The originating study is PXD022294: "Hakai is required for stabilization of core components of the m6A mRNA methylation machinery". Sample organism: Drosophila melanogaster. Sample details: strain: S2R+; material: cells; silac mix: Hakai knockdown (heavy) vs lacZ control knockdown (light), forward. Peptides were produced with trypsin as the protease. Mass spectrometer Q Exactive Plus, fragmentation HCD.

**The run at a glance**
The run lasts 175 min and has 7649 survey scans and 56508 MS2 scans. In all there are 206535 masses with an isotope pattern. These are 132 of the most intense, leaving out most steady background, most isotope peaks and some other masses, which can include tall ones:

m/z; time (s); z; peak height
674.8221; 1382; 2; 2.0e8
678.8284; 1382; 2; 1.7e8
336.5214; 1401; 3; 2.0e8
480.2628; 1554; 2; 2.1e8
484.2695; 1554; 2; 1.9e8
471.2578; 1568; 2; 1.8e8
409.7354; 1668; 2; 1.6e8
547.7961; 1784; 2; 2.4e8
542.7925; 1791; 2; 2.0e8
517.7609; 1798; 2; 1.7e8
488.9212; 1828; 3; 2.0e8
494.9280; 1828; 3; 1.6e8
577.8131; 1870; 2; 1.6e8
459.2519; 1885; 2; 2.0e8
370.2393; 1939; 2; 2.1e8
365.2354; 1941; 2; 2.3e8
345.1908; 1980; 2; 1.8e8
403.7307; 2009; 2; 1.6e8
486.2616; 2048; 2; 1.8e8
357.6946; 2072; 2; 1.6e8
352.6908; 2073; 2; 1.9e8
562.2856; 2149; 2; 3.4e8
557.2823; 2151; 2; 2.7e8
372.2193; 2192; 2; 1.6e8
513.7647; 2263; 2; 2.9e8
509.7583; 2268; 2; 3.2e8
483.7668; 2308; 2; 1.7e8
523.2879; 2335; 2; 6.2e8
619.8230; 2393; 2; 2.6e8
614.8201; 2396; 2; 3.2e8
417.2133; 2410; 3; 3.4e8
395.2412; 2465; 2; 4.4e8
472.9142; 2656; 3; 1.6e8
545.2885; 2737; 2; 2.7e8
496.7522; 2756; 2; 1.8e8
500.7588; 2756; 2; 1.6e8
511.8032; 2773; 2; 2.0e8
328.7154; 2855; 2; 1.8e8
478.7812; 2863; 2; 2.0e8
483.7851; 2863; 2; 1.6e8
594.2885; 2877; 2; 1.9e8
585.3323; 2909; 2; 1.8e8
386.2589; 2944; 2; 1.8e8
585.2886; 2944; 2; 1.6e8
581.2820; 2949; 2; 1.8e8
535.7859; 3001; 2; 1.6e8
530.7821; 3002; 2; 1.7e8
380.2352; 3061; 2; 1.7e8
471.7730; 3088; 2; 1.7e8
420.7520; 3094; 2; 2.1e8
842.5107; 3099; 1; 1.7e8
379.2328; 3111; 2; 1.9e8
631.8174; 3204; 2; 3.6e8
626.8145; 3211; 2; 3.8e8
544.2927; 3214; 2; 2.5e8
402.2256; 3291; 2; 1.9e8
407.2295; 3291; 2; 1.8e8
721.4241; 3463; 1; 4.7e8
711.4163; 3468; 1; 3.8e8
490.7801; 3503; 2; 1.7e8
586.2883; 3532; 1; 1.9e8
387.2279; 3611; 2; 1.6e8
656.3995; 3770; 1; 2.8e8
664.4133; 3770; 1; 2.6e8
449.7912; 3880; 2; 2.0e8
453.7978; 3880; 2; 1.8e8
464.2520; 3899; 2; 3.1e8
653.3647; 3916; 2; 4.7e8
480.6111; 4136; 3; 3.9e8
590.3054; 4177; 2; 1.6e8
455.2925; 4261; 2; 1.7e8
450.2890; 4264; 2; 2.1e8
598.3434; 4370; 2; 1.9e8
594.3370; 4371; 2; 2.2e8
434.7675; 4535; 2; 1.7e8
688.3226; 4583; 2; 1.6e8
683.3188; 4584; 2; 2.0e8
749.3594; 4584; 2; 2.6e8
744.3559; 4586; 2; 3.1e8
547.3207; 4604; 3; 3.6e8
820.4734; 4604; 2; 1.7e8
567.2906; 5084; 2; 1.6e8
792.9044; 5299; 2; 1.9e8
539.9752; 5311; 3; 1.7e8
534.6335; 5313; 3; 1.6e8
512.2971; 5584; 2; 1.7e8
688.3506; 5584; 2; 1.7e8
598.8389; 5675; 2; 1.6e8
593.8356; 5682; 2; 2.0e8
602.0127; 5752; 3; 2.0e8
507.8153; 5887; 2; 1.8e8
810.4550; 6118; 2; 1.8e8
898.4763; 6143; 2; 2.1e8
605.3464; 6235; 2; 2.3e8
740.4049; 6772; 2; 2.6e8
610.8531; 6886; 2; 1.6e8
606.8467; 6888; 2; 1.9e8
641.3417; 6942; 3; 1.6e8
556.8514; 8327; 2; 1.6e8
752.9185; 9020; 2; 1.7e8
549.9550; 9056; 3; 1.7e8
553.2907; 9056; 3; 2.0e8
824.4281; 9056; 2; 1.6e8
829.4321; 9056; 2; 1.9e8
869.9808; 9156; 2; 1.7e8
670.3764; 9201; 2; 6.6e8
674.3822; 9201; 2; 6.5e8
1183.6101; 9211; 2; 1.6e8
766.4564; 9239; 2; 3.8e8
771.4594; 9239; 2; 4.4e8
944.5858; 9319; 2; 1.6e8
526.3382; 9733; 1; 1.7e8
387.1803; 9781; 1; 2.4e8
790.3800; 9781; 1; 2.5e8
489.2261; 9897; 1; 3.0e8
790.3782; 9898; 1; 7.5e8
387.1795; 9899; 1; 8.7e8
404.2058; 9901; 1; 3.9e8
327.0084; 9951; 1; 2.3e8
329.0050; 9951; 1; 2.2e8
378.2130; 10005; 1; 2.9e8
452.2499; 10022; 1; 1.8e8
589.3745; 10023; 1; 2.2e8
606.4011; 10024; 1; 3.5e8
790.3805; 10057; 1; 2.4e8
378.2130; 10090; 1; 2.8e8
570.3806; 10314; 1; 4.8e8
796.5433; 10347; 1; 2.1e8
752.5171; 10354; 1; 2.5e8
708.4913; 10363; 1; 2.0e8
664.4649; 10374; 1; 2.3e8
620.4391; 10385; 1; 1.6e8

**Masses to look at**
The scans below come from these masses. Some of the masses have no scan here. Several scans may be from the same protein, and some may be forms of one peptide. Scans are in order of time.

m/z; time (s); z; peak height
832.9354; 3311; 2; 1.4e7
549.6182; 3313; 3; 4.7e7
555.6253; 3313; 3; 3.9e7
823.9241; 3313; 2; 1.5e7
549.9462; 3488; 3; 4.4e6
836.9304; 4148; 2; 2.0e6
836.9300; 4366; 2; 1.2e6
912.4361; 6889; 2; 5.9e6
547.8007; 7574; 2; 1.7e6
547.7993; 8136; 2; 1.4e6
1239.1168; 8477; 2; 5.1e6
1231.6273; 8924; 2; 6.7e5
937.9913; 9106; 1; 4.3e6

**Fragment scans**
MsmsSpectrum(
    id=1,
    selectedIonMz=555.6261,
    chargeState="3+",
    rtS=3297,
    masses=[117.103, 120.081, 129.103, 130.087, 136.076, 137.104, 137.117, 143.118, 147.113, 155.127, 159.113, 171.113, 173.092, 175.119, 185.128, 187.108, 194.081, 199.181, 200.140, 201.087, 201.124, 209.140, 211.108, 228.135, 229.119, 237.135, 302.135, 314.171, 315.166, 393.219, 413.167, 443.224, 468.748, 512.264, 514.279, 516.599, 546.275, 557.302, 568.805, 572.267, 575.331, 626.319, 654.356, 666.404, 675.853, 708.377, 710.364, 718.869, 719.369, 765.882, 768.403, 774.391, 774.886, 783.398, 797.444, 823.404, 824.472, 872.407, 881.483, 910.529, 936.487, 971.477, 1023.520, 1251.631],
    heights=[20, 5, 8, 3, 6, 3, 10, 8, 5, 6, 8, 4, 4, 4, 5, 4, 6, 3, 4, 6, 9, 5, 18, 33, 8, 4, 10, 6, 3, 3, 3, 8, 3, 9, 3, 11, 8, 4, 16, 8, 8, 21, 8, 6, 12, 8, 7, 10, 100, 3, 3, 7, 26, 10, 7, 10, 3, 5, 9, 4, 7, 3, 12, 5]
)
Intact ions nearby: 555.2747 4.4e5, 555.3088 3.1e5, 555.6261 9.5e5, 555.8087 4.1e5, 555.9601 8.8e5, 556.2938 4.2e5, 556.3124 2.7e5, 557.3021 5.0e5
Sequences that fit:
1. VQSVDLSLDK[Label:13C(6)15N(2)]EGNSR[Label:13C(6)15N(4)]: 0.99
Protein: FI21236p1 (rump, Q9VHC7)
Interpreted peaks:
159.113 int SV-CO
185.128 y1+
187.108 int SV
200.140 a2+
201.124 int LS
211.108 b2-NH3+
228.135 b2+
229.119 int DL
302.135 int SVD
315.166 b3+
443.224 y4+
468.748 y8++
512.264 y9++
568.805 y10++
572.267 y5+
626.319 y11++
675.853 y12++
708.377 y6+
710.364 y13-H2O++
719.369 y13++
774.391 y14-H2O++
774.886 y14-NH3++
783.398 y14++
823.404 y7+
936.487 y8+
1023.520 y9+
1251.631 y11+

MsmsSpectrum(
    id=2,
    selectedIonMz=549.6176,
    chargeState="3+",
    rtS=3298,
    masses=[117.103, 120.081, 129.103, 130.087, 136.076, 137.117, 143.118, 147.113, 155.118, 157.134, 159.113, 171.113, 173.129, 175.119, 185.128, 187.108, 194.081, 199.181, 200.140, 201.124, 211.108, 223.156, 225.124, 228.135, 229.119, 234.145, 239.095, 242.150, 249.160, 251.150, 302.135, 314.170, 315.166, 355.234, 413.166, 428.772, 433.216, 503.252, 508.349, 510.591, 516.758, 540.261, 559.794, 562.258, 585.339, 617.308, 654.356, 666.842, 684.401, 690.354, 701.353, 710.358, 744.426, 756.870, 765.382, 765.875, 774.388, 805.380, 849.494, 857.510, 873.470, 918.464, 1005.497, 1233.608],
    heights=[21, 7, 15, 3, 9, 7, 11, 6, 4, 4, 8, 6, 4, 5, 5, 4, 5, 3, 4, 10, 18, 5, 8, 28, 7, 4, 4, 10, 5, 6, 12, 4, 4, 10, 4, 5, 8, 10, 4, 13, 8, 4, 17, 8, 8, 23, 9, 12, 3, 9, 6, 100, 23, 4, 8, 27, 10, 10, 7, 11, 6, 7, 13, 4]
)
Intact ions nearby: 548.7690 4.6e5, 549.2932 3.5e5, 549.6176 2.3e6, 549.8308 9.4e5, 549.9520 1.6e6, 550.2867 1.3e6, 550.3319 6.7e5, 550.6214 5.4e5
Relative to scan 1, the neutral mass is about 18.03 Da lighter. Shared peaks include scan 1's b2+ and b3+. Moved by the same mass, divided by the ion's charge: that scan's y6+ to 690.354, y7+ to 805.380, y8+ to 918.464, y9+ to 1005.497, y9++ to 503.252.
Sequences that fit:
1. VQSVDLSLDKEGNSR: 0.99
Protein: FI21236p1 (rump, Q9VHC7)
Interpreted peaks:
159.113 int SV-CO
173.129 int LS-CO
175.119 y1+
187.108 int SV
200.140 a2+
201.124 int LS
211.108 b2-NH3+
228.135 b2+
229.119 int DL
302.135 int SVD
315.166 b3+
433.216 y4+
503.252 y9++
559.794 y10++
562.258 y5+
617.308 y11++
666.842 y12++
690.354 y6+
701.353 y13-H2O++
710.358 y13++
765.382 y14-H2O++
765.875 y14-NH3++
774.388 y14++
805.380 y7+
918.464 y8+
1005.497 y9+
1233.608 y11+

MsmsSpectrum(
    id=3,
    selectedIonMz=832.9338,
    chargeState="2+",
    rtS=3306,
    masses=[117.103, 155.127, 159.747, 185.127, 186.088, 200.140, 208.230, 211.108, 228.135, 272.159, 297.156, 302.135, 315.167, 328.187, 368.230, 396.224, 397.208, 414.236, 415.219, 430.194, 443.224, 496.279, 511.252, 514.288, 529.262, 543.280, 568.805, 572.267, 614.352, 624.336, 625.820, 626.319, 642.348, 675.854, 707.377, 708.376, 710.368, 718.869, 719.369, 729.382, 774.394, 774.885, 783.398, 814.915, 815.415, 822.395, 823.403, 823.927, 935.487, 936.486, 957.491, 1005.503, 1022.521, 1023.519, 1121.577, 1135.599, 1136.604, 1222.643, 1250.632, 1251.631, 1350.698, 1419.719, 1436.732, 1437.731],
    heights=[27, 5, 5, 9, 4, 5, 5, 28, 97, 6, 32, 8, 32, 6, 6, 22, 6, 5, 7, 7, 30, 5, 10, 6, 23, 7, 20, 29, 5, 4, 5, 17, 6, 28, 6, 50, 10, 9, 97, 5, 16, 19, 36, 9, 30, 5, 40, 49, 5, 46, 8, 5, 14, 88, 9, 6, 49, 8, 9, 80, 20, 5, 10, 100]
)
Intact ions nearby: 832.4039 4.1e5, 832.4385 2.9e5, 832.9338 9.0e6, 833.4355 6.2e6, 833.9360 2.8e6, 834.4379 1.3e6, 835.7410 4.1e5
The same neutral mass as scan 1, in a different charge state and at about the same time. Shared peaks include that scan's y8+, y9+, y10++, y11+, y11++, y12++, y13++ and y14++.
Sequences that fit:
1. VQSVDLSLDK[Label:13C(6)15N(2)]EGNSR[Label:13C(6)15N(4)]: 0.99
Protein: FI21236p1 (rump, Q9VHC7)
Interpreted peaks:
185.127 y1+
200.140 a2+
211.108 b2-NH3+
228.135 b2+
272.159 y2+
297.156 b3-H2O+
302.135 int SVD
315.167 b3+
328.187 int VDL
396.224 b4-H2O+
397.208 b4-NH3+
414.236 b4+
415.219 int SVDL
430.194 int QSVD
443.224 y4+
511.252 b5-H2O+
529.262 b5+
568.805 y10++
572.267 y5+
614.352 a6+
624.336 b6-H2O+
626.319 y11++
642.348 b6+
675.854 y12++
708.376 y6+
710.368 y13-H2O++
719.369 y13++
729.382 b7+
774.394 y14-H2O++
774.885 y14-NH3++
783.398 y14++
823.403 y7+
823.927 p-H2O++
936.486 y8+
957.491 b9+
1005.503 y9-H2O+
1023.519 y9+
1136.604 y10+
1222.643 b11+
1251.631 y11+
1350.698 y12+
1419.719 y13-H2O+
1437.731 y13+

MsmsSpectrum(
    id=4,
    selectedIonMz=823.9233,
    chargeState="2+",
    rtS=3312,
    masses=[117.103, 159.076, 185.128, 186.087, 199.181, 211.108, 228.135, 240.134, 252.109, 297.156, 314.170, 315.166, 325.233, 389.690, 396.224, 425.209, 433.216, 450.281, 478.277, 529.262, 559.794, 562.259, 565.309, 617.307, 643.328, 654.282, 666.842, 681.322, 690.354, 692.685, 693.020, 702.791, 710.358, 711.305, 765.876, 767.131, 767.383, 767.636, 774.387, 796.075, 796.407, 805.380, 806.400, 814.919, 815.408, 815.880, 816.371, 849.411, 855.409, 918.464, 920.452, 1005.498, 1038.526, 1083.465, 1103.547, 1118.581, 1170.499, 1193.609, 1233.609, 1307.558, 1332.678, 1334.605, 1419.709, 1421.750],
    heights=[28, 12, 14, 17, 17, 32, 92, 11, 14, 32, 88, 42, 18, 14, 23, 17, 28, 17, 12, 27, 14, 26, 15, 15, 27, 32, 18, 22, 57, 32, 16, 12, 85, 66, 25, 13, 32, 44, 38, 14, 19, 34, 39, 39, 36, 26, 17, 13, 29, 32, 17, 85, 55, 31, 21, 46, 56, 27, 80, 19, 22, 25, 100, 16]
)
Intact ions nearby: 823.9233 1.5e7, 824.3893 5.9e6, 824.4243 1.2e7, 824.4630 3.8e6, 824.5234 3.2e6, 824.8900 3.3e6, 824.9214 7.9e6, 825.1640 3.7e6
The same neutral mass as scan 2, at another charge and at about the same time. Recurring here: scan 2's y8+, y9+, y10++, y11+, y11++, y12++, y13++ and y14++.
Sequences that fit:
1. VQSVDLSLDKEGNSR: 0.99
Protein: FI21236p1 (rump, Q9VHC7)
Interpreted peaks:
211.108 b2-NH3+
228.135 b2+
297.156 b3-H2O+
315.166 b3+
396.224 b4-H2O+
433.216 y4+
529.262 b5+
559.794 y10++
562.259 y5+
617.307 y11++
666.842 y12++
690.354 y6+
710.358 y13++
765.876 y14-NH3++
774.387 y14++
805.380 y7+
814.919 p-H2O++
815.408 p-NH3++
918.464 y8+
1005.498 y9+
1118.581 y10+
1233.609 y11+
1332.678 y12+
1419.709 y13+

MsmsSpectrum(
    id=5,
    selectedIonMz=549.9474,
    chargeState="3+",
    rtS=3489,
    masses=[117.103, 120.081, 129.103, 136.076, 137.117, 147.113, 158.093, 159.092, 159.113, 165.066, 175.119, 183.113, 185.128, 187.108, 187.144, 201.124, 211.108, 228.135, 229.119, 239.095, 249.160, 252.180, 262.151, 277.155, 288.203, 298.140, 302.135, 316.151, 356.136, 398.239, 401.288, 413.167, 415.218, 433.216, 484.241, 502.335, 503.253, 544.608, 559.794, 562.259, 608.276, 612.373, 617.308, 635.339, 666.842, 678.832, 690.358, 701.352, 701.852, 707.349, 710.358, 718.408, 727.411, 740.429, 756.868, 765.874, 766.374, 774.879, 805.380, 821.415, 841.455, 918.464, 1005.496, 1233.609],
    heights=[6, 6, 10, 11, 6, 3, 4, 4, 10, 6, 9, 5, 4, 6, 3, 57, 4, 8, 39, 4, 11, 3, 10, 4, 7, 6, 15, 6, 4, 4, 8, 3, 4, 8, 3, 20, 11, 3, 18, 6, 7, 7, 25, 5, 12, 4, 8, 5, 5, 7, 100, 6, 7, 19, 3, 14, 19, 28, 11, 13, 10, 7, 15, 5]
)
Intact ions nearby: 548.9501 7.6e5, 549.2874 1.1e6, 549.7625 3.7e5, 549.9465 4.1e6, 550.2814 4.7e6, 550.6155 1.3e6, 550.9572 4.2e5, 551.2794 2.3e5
Relative to scan 4, this peptide measures about 0.99 Da heavier. Recurring here: that scan's y7+, y8+, y9+, y10++, y11+, y11++, y12++ and y13++. Moved by the same mass, divided by the ion's charge: that scan's b2+ to 229.119, b3+ to 316.151, y14++ to 774.879.
Sequences that fit:
1. VQ[Deamidated]SVDLSLDKEGNSR: 0.99
Protein: FI21236p1 (rump, Q9VHC7)
Interpreted peaks:
158.093 y1-NH3+
159.113 int SV-CO
175.119 y1+
187.108 int SV
201.124 a2+
211.108 b2-H2O+
229.119 b2+
262.151 y2+
298.140 b3-H2O+
302.135 int SVD
316.151 b3+
415.218 b4+
433.216 y4+
503.253 y9++
559.794 y10++
562.259 y5+
617.308 y11++
666.842 y12++
690.358 y6+
701.352 y13-H2O++
701.852 y13-H2O++ M+1
710.358 y13++
765.874 y14-H2O++
766.374 y14-NH3++
774.879 y14++
805.380 y7+
918.464 y8+
1005.496 y9+
1233.609 y11+

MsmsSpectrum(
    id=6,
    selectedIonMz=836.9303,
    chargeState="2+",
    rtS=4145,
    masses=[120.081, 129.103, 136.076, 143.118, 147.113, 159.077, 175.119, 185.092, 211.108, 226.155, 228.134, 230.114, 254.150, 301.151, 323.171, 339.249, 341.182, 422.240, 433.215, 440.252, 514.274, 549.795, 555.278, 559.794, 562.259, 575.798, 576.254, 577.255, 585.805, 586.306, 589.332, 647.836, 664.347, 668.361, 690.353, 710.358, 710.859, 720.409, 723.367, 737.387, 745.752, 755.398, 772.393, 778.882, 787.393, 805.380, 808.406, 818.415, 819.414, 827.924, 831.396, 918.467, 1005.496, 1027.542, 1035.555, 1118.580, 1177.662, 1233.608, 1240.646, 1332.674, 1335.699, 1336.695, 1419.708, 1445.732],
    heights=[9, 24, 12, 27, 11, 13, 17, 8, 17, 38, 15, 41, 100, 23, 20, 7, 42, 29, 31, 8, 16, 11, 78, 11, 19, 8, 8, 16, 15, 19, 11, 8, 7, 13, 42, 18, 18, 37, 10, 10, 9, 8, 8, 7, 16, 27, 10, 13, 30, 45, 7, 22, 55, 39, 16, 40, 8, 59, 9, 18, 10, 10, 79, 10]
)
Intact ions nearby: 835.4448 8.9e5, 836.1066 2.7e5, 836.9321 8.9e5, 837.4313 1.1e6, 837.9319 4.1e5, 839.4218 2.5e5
Compared with scan 4, the neutral mass is about 26.01 Da heavier. Recurring here: that scan's y8+, y9+, y10+, y10++, y11+, y12+, y13+ and y13++. Shifted by that mass: scan 4's b2+ to 254.150, b3+ to 341.182, b5+ to 555.278.
Sequences that fit:
1. [Delta:H(2)C(2)]-VQSVDLSLDKEGNSR: 0.65
Protein: FI21236p1 (rump, Q9VHC7), if the peptide is right
Interpreted peaks:
175.119 y1+
226.155 a2+
254.150 b2+
323.171 b3-H2O+
341.182 b3+
422.240 b4-H2O+
433.215 y4+
440.252 b4+
555.278 b5+
559.794 y10++
562.259 y5+
668.361 b6+
690.353 y6+
710.358 y13++
710.859 y13++ M+1
737.387 b7-H2O+
755.398 b7+
805.380 y7+
827.924 p-H2O++
918.467 y8+
1005.496 y9+
1118.580 y10+
1233.608 y11+
1240.646 b11+
1332.674 y12+
1419.708 y13+

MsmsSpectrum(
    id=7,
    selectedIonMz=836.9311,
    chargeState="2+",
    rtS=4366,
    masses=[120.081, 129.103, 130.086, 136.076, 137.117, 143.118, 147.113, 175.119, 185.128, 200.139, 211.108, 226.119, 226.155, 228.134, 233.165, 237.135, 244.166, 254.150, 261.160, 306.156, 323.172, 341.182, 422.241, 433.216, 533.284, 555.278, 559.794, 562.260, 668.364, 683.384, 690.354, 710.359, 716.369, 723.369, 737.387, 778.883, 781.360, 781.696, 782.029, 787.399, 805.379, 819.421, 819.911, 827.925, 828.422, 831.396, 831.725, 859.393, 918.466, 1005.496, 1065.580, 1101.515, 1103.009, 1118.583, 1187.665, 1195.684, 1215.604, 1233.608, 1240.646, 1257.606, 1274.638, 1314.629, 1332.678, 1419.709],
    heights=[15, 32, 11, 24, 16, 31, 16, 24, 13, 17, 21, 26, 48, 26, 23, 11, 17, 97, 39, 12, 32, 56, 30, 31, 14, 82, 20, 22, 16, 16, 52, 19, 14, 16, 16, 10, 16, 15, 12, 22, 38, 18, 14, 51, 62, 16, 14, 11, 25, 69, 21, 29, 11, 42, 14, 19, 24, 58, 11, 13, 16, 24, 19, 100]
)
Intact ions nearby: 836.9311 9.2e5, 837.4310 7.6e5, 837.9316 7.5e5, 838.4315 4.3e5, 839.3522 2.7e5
Against scan 4, the neutral mass is about 26.02 Da heavier. Shared peaks include scan 4's y8+, y9+, y10+, y10++, y11+, y12+, y13+ and y13++. Shifted by that mass: scan 4's b2+ to 254.150, b3+ to 341.182, b5+ to 555.278.
Sequences that fit:
1. [Delta:H(2)C(2)]-VQSVDLSLDKEGNSR: 0.75
Protein: FI21236p1 (rump, Q9VHC7), if the peptide is right
Interpreted peaks:
175.119 y1+
226.155 a2+
254.150 b2+
323.172 b3-H2O+
341.182 b3+
422.241 b4-H2O+
433.216 y4+
555.278 b5+
559.794 y10++
562.260 y5+
668.364 b6+
690.354 y6+
710.359 y13++
737.387 b7-H2O+
805.379 y7+
827.925 p-H2O++
828.422 p-NH3++
918.466 y8+
1005.496 y9+
1118.583 y10+
1215.604 y11-H2O+
1233.608 y11+
1240.646 b11+
1332.678 y12+
1419.709 y13+

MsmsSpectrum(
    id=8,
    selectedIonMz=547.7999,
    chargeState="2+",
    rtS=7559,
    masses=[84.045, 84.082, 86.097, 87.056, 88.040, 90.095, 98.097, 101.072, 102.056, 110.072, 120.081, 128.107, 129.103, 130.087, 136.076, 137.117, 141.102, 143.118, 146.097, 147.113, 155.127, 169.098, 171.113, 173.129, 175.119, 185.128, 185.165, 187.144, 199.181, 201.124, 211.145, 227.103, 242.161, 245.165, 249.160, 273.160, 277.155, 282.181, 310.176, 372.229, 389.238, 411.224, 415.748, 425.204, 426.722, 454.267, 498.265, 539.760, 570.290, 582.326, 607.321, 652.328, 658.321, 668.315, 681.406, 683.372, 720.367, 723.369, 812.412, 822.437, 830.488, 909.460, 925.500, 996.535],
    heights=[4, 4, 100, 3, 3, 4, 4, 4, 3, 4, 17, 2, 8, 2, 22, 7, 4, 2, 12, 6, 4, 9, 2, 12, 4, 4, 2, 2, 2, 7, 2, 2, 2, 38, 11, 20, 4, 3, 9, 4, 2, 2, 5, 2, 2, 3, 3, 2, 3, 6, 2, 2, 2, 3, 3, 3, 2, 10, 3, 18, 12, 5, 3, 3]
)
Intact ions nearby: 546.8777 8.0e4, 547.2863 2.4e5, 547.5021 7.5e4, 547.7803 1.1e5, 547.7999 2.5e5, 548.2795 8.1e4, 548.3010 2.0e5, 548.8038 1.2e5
Sequences that fit:
1. [Delta:H(2)C(2)]-VFVANLDYK: 0.75
Protein: FI21236p1 (rump, Q9VHC7), if the peptide is right
Interpreted peaks:
84.082 imm. K-NH3
86.097 imm. L/I
87.056 imm. N
88.040 imm. D
98.097 a1+
120.081 imm. F
129.103 y1-H2O+
130.087 y1-NH3+
136.076 imm. Y
143.118 int VA-CO
147.113 y1+
171.113 int VA
245.165 a2+
273.160 b2+
310.176 y2+
372.229 b3+
425.204 y3+
652.328 y5+
723.369 y6+
822.437 y7+

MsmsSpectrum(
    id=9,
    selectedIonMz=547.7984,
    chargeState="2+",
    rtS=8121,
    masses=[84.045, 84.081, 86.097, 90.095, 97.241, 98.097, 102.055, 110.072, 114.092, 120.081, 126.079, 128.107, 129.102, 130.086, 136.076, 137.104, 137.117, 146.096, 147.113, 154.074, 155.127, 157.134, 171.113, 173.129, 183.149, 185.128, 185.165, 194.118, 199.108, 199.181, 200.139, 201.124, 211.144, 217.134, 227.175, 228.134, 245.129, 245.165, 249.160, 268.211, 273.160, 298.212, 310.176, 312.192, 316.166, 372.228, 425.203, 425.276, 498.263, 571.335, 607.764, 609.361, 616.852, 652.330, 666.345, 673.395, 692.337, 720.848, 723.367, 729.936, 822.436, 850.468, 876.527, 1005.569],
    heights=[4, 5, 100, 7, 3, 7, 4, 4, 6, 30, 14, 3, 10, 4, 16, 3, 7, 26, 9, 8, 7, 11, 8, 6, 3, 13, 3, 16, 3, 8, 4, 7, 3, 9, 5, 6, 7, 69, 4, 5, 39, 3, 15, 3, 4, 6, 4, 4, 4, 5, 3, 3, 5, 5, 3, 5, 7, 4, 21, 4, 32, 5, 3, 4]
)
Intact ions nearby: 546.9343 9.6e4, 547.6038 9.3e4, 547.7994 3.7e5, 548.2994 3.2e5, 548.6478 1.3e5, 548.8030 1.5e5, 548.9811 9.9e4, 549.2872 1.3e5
Sequences that fit:
1. [Delta:H(2)C(2)]-VFVANLDYK: 0.75
Protein: FI21236p1 (rump, Q9VHC7), if the peptide is right
Interpreted peaks:
84.081 imm. K-NH3
86.097 imm. L/I
98.097 a1+
120.081 imm. F
129.102 y1-H2O+
130.086 y1-NH3+
136.076 imm. Y
147.113 y1+
171.113 int VA
200.139 int NL-CO
228.134 int NL
245.165 a2+
273.160 b2+
310.176 y2+
372.228 b3+
425.203 y3+
652.330 y5+
723.367 y6+
822.436 y7+

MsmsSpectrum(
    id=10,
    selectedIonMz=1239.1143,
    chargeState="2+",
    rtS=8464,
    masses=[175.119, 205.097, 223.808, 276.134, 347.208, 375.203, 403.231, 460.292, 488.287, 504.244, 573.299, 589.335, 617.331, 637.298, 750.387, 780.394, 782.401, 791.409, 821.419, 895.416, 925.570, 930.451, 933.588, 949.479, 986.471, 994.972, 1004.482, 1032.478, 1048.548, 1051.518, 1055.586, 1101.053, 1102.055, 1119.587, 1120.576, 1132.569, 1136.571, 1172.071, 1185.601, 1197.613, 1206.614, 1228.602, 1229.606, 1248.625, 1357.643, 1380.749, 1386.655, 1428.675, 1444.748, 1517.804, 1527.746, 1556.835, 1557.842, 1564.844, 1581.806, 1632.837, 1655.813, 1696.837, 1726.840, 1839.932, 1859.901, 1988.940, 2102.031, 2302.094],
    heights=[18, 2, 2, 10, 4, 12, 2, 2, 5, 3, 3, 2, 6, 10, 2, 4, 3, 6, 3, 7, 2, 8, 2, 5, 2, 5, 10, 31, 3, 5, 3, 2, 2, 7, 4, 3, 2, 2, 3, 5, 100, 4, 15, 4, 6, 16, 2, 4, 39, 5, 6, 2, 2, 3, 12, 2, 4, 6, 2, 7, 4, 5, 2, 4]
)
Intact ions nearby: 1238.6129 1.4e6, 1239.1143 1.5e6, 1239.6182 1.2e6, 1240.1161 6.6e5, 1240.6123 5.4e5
Sequences that fit:
1. GFAVIEYDHPVEAVQAISM[Oxidation]LDR picked at isotope +1: 0.99
Protein: FI21236p1 (rump, Q9VHC7)
Interpreted peaks:
175.119 y1+
205.097 b2+
276.134 b3+
347.208 a4+
375.203 b4+
403.231 y3+
460.292 a5+
488.287 b5+
573.299 y5-CH4SO+
589.335 a6+
617.331 b6+
637.298 y5+
750.387 y6+
780.394 b7+
782.401 y14-H2O++
791.409 y14++
821.419 y7+
895.416 b8+
930.451 y16++
949.479 y8+
994.972 y17++
1004.482 a9+
1032.478 b9+
1048.548 y9+
1051.518 y18++
1055.586 y10-CH4SO+
1101.053 y19++
1119.587 y10+
1136.571 y20++
1206.614 p-CH4SO++
1228.602 b11+
1229.606 p-H2O++
1248.625 y11+
1357.643 b12+
1380.749 y13-CH4SO+
1428.675 b13+
1444.748 y13+
1517.804 y14-CH4SO+
1527.746 b14+
1581.806 y14+
1632.837 y15-CH4SO+
1655.813 b15+
1696.837 y15+
1726.840 b16+
1839.932 b17+
1859.901 y16+
1988.940 y17+
2102.031 y18+
2302.094 b21+

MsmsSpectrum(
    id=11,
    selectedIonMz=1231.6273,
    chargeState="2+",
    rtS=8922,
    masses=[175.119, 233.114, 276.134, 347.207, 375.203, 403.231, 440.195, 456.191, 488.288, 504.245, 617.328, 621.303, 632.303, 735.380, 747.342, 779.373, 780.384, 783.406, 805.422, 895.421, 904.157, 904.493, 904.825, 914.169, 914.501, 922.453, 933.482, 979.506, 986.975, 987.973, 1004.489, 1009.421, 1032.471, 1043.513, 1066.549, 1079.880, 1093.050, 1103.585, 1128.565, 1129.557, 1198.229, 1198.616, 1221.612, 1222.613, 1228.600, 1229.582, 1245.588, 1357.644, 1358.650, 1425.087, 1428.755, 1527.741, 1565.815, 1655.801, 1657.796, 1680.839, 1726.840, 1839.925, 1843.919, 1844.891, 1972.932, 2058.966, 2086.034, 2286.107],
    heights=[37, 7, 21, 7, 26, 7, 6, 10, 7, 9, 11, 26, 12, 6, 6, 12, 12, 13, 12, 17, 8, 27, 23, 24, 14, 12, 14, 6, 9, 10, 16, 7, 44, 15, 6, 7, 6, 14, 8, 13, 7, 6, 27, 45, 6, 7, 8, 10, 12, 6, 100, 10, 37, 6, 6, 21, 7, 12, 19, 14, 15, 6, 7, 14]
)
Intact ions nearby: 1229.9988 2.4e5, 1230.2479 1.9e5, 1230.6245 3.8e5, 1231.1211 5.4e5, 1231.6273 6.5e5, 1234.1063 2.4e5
Sequences that fit:
1. GFAVIEYDHPVEAVQAISMLDR picked at isotope +2: 0.99
Protein: FI21236p1 (rump, Q9VHC7)
Interpreted peaks:
175.119 y1+
276.134 b3+
347.207 a4+
375.203 b4+
403.231 y3+
488.288 b5+
617.328 b6+
621.303 y5+
780.384 b7+
783.406 y14++
805.422 y7+
895.421 b8+
922.453 y16++
933.482 y8+
986.975 y17++
1004.489 a9+
1032.471 b9+
1043.513 y18++
1093.050 y19++
1103.585 y10+
1128.565 y20++
1221.612 p-H2O++
1228.600 b11+
1357.644 b12+
1358.650 b12+ M+1
1428.755 y13+
1527.741 b14+
1565.815 y14+
1655.801 b15+
1680.839 y15+
1726.840 b16+
1839.925 b17+
1843.919 y16+
1972.932 y17+
2086.034 y18+
2286.107 b21+

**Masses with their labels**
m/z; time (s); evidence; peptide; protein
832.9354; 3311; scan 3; VQSVDLSLDK[Label:13C(6)15N(2)]EGNSR[Label:13C(6)15N(4)]; rump
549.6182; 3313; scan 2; VQSVDLSLDKEGNSR; rump
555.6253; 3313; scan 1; VQSVDLSLDK[Label:13C(6)15N(2)]EGNSR[Label:13C(6)15N(4)]; rump
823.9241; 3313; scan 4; VQSVDLSLDKEGNSR; rump
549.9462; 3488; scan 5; VQ[Deamidated]SVDLSLDKEGNSR; rump
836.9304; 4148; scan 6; [Delta:H(2)C(2)]-VQSVDLSLDKEGNSR (uncertain); rump, if the peptide is right
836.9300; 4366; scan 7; [Delta:H(2)C(2)]-VQSVDLSLDKEGNSR (uncertain); rump, if the peptide is right
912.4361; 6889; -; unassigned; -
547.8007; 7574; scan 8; [Delta:H(2)C(2)]-VFVANLDYK (uncertain); rump, if the peptide is right
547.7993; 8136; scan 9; [Delta:H(2)C(2)]-VFVANLDYK (uncertain); rump, if the peptide is right
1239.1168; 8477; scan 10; GFAVIEYDHPVEAVQAISM[Oxidation]LDR picked at isotope +1; rump
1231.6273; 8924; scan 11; GFAVIEYDHPVEAVQAISMLDR picked at isotope +2; rump
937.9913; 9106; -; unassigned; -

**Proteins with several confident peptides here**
- Scans 1, 2, 3, 4, 5, 10 and 11: 2 peptides of FI21236p1 (rump, Q9VHC7). These scans cover residues 258-294 of its 632 residues. Scans 6, 7, 8 and 9 may belong here too.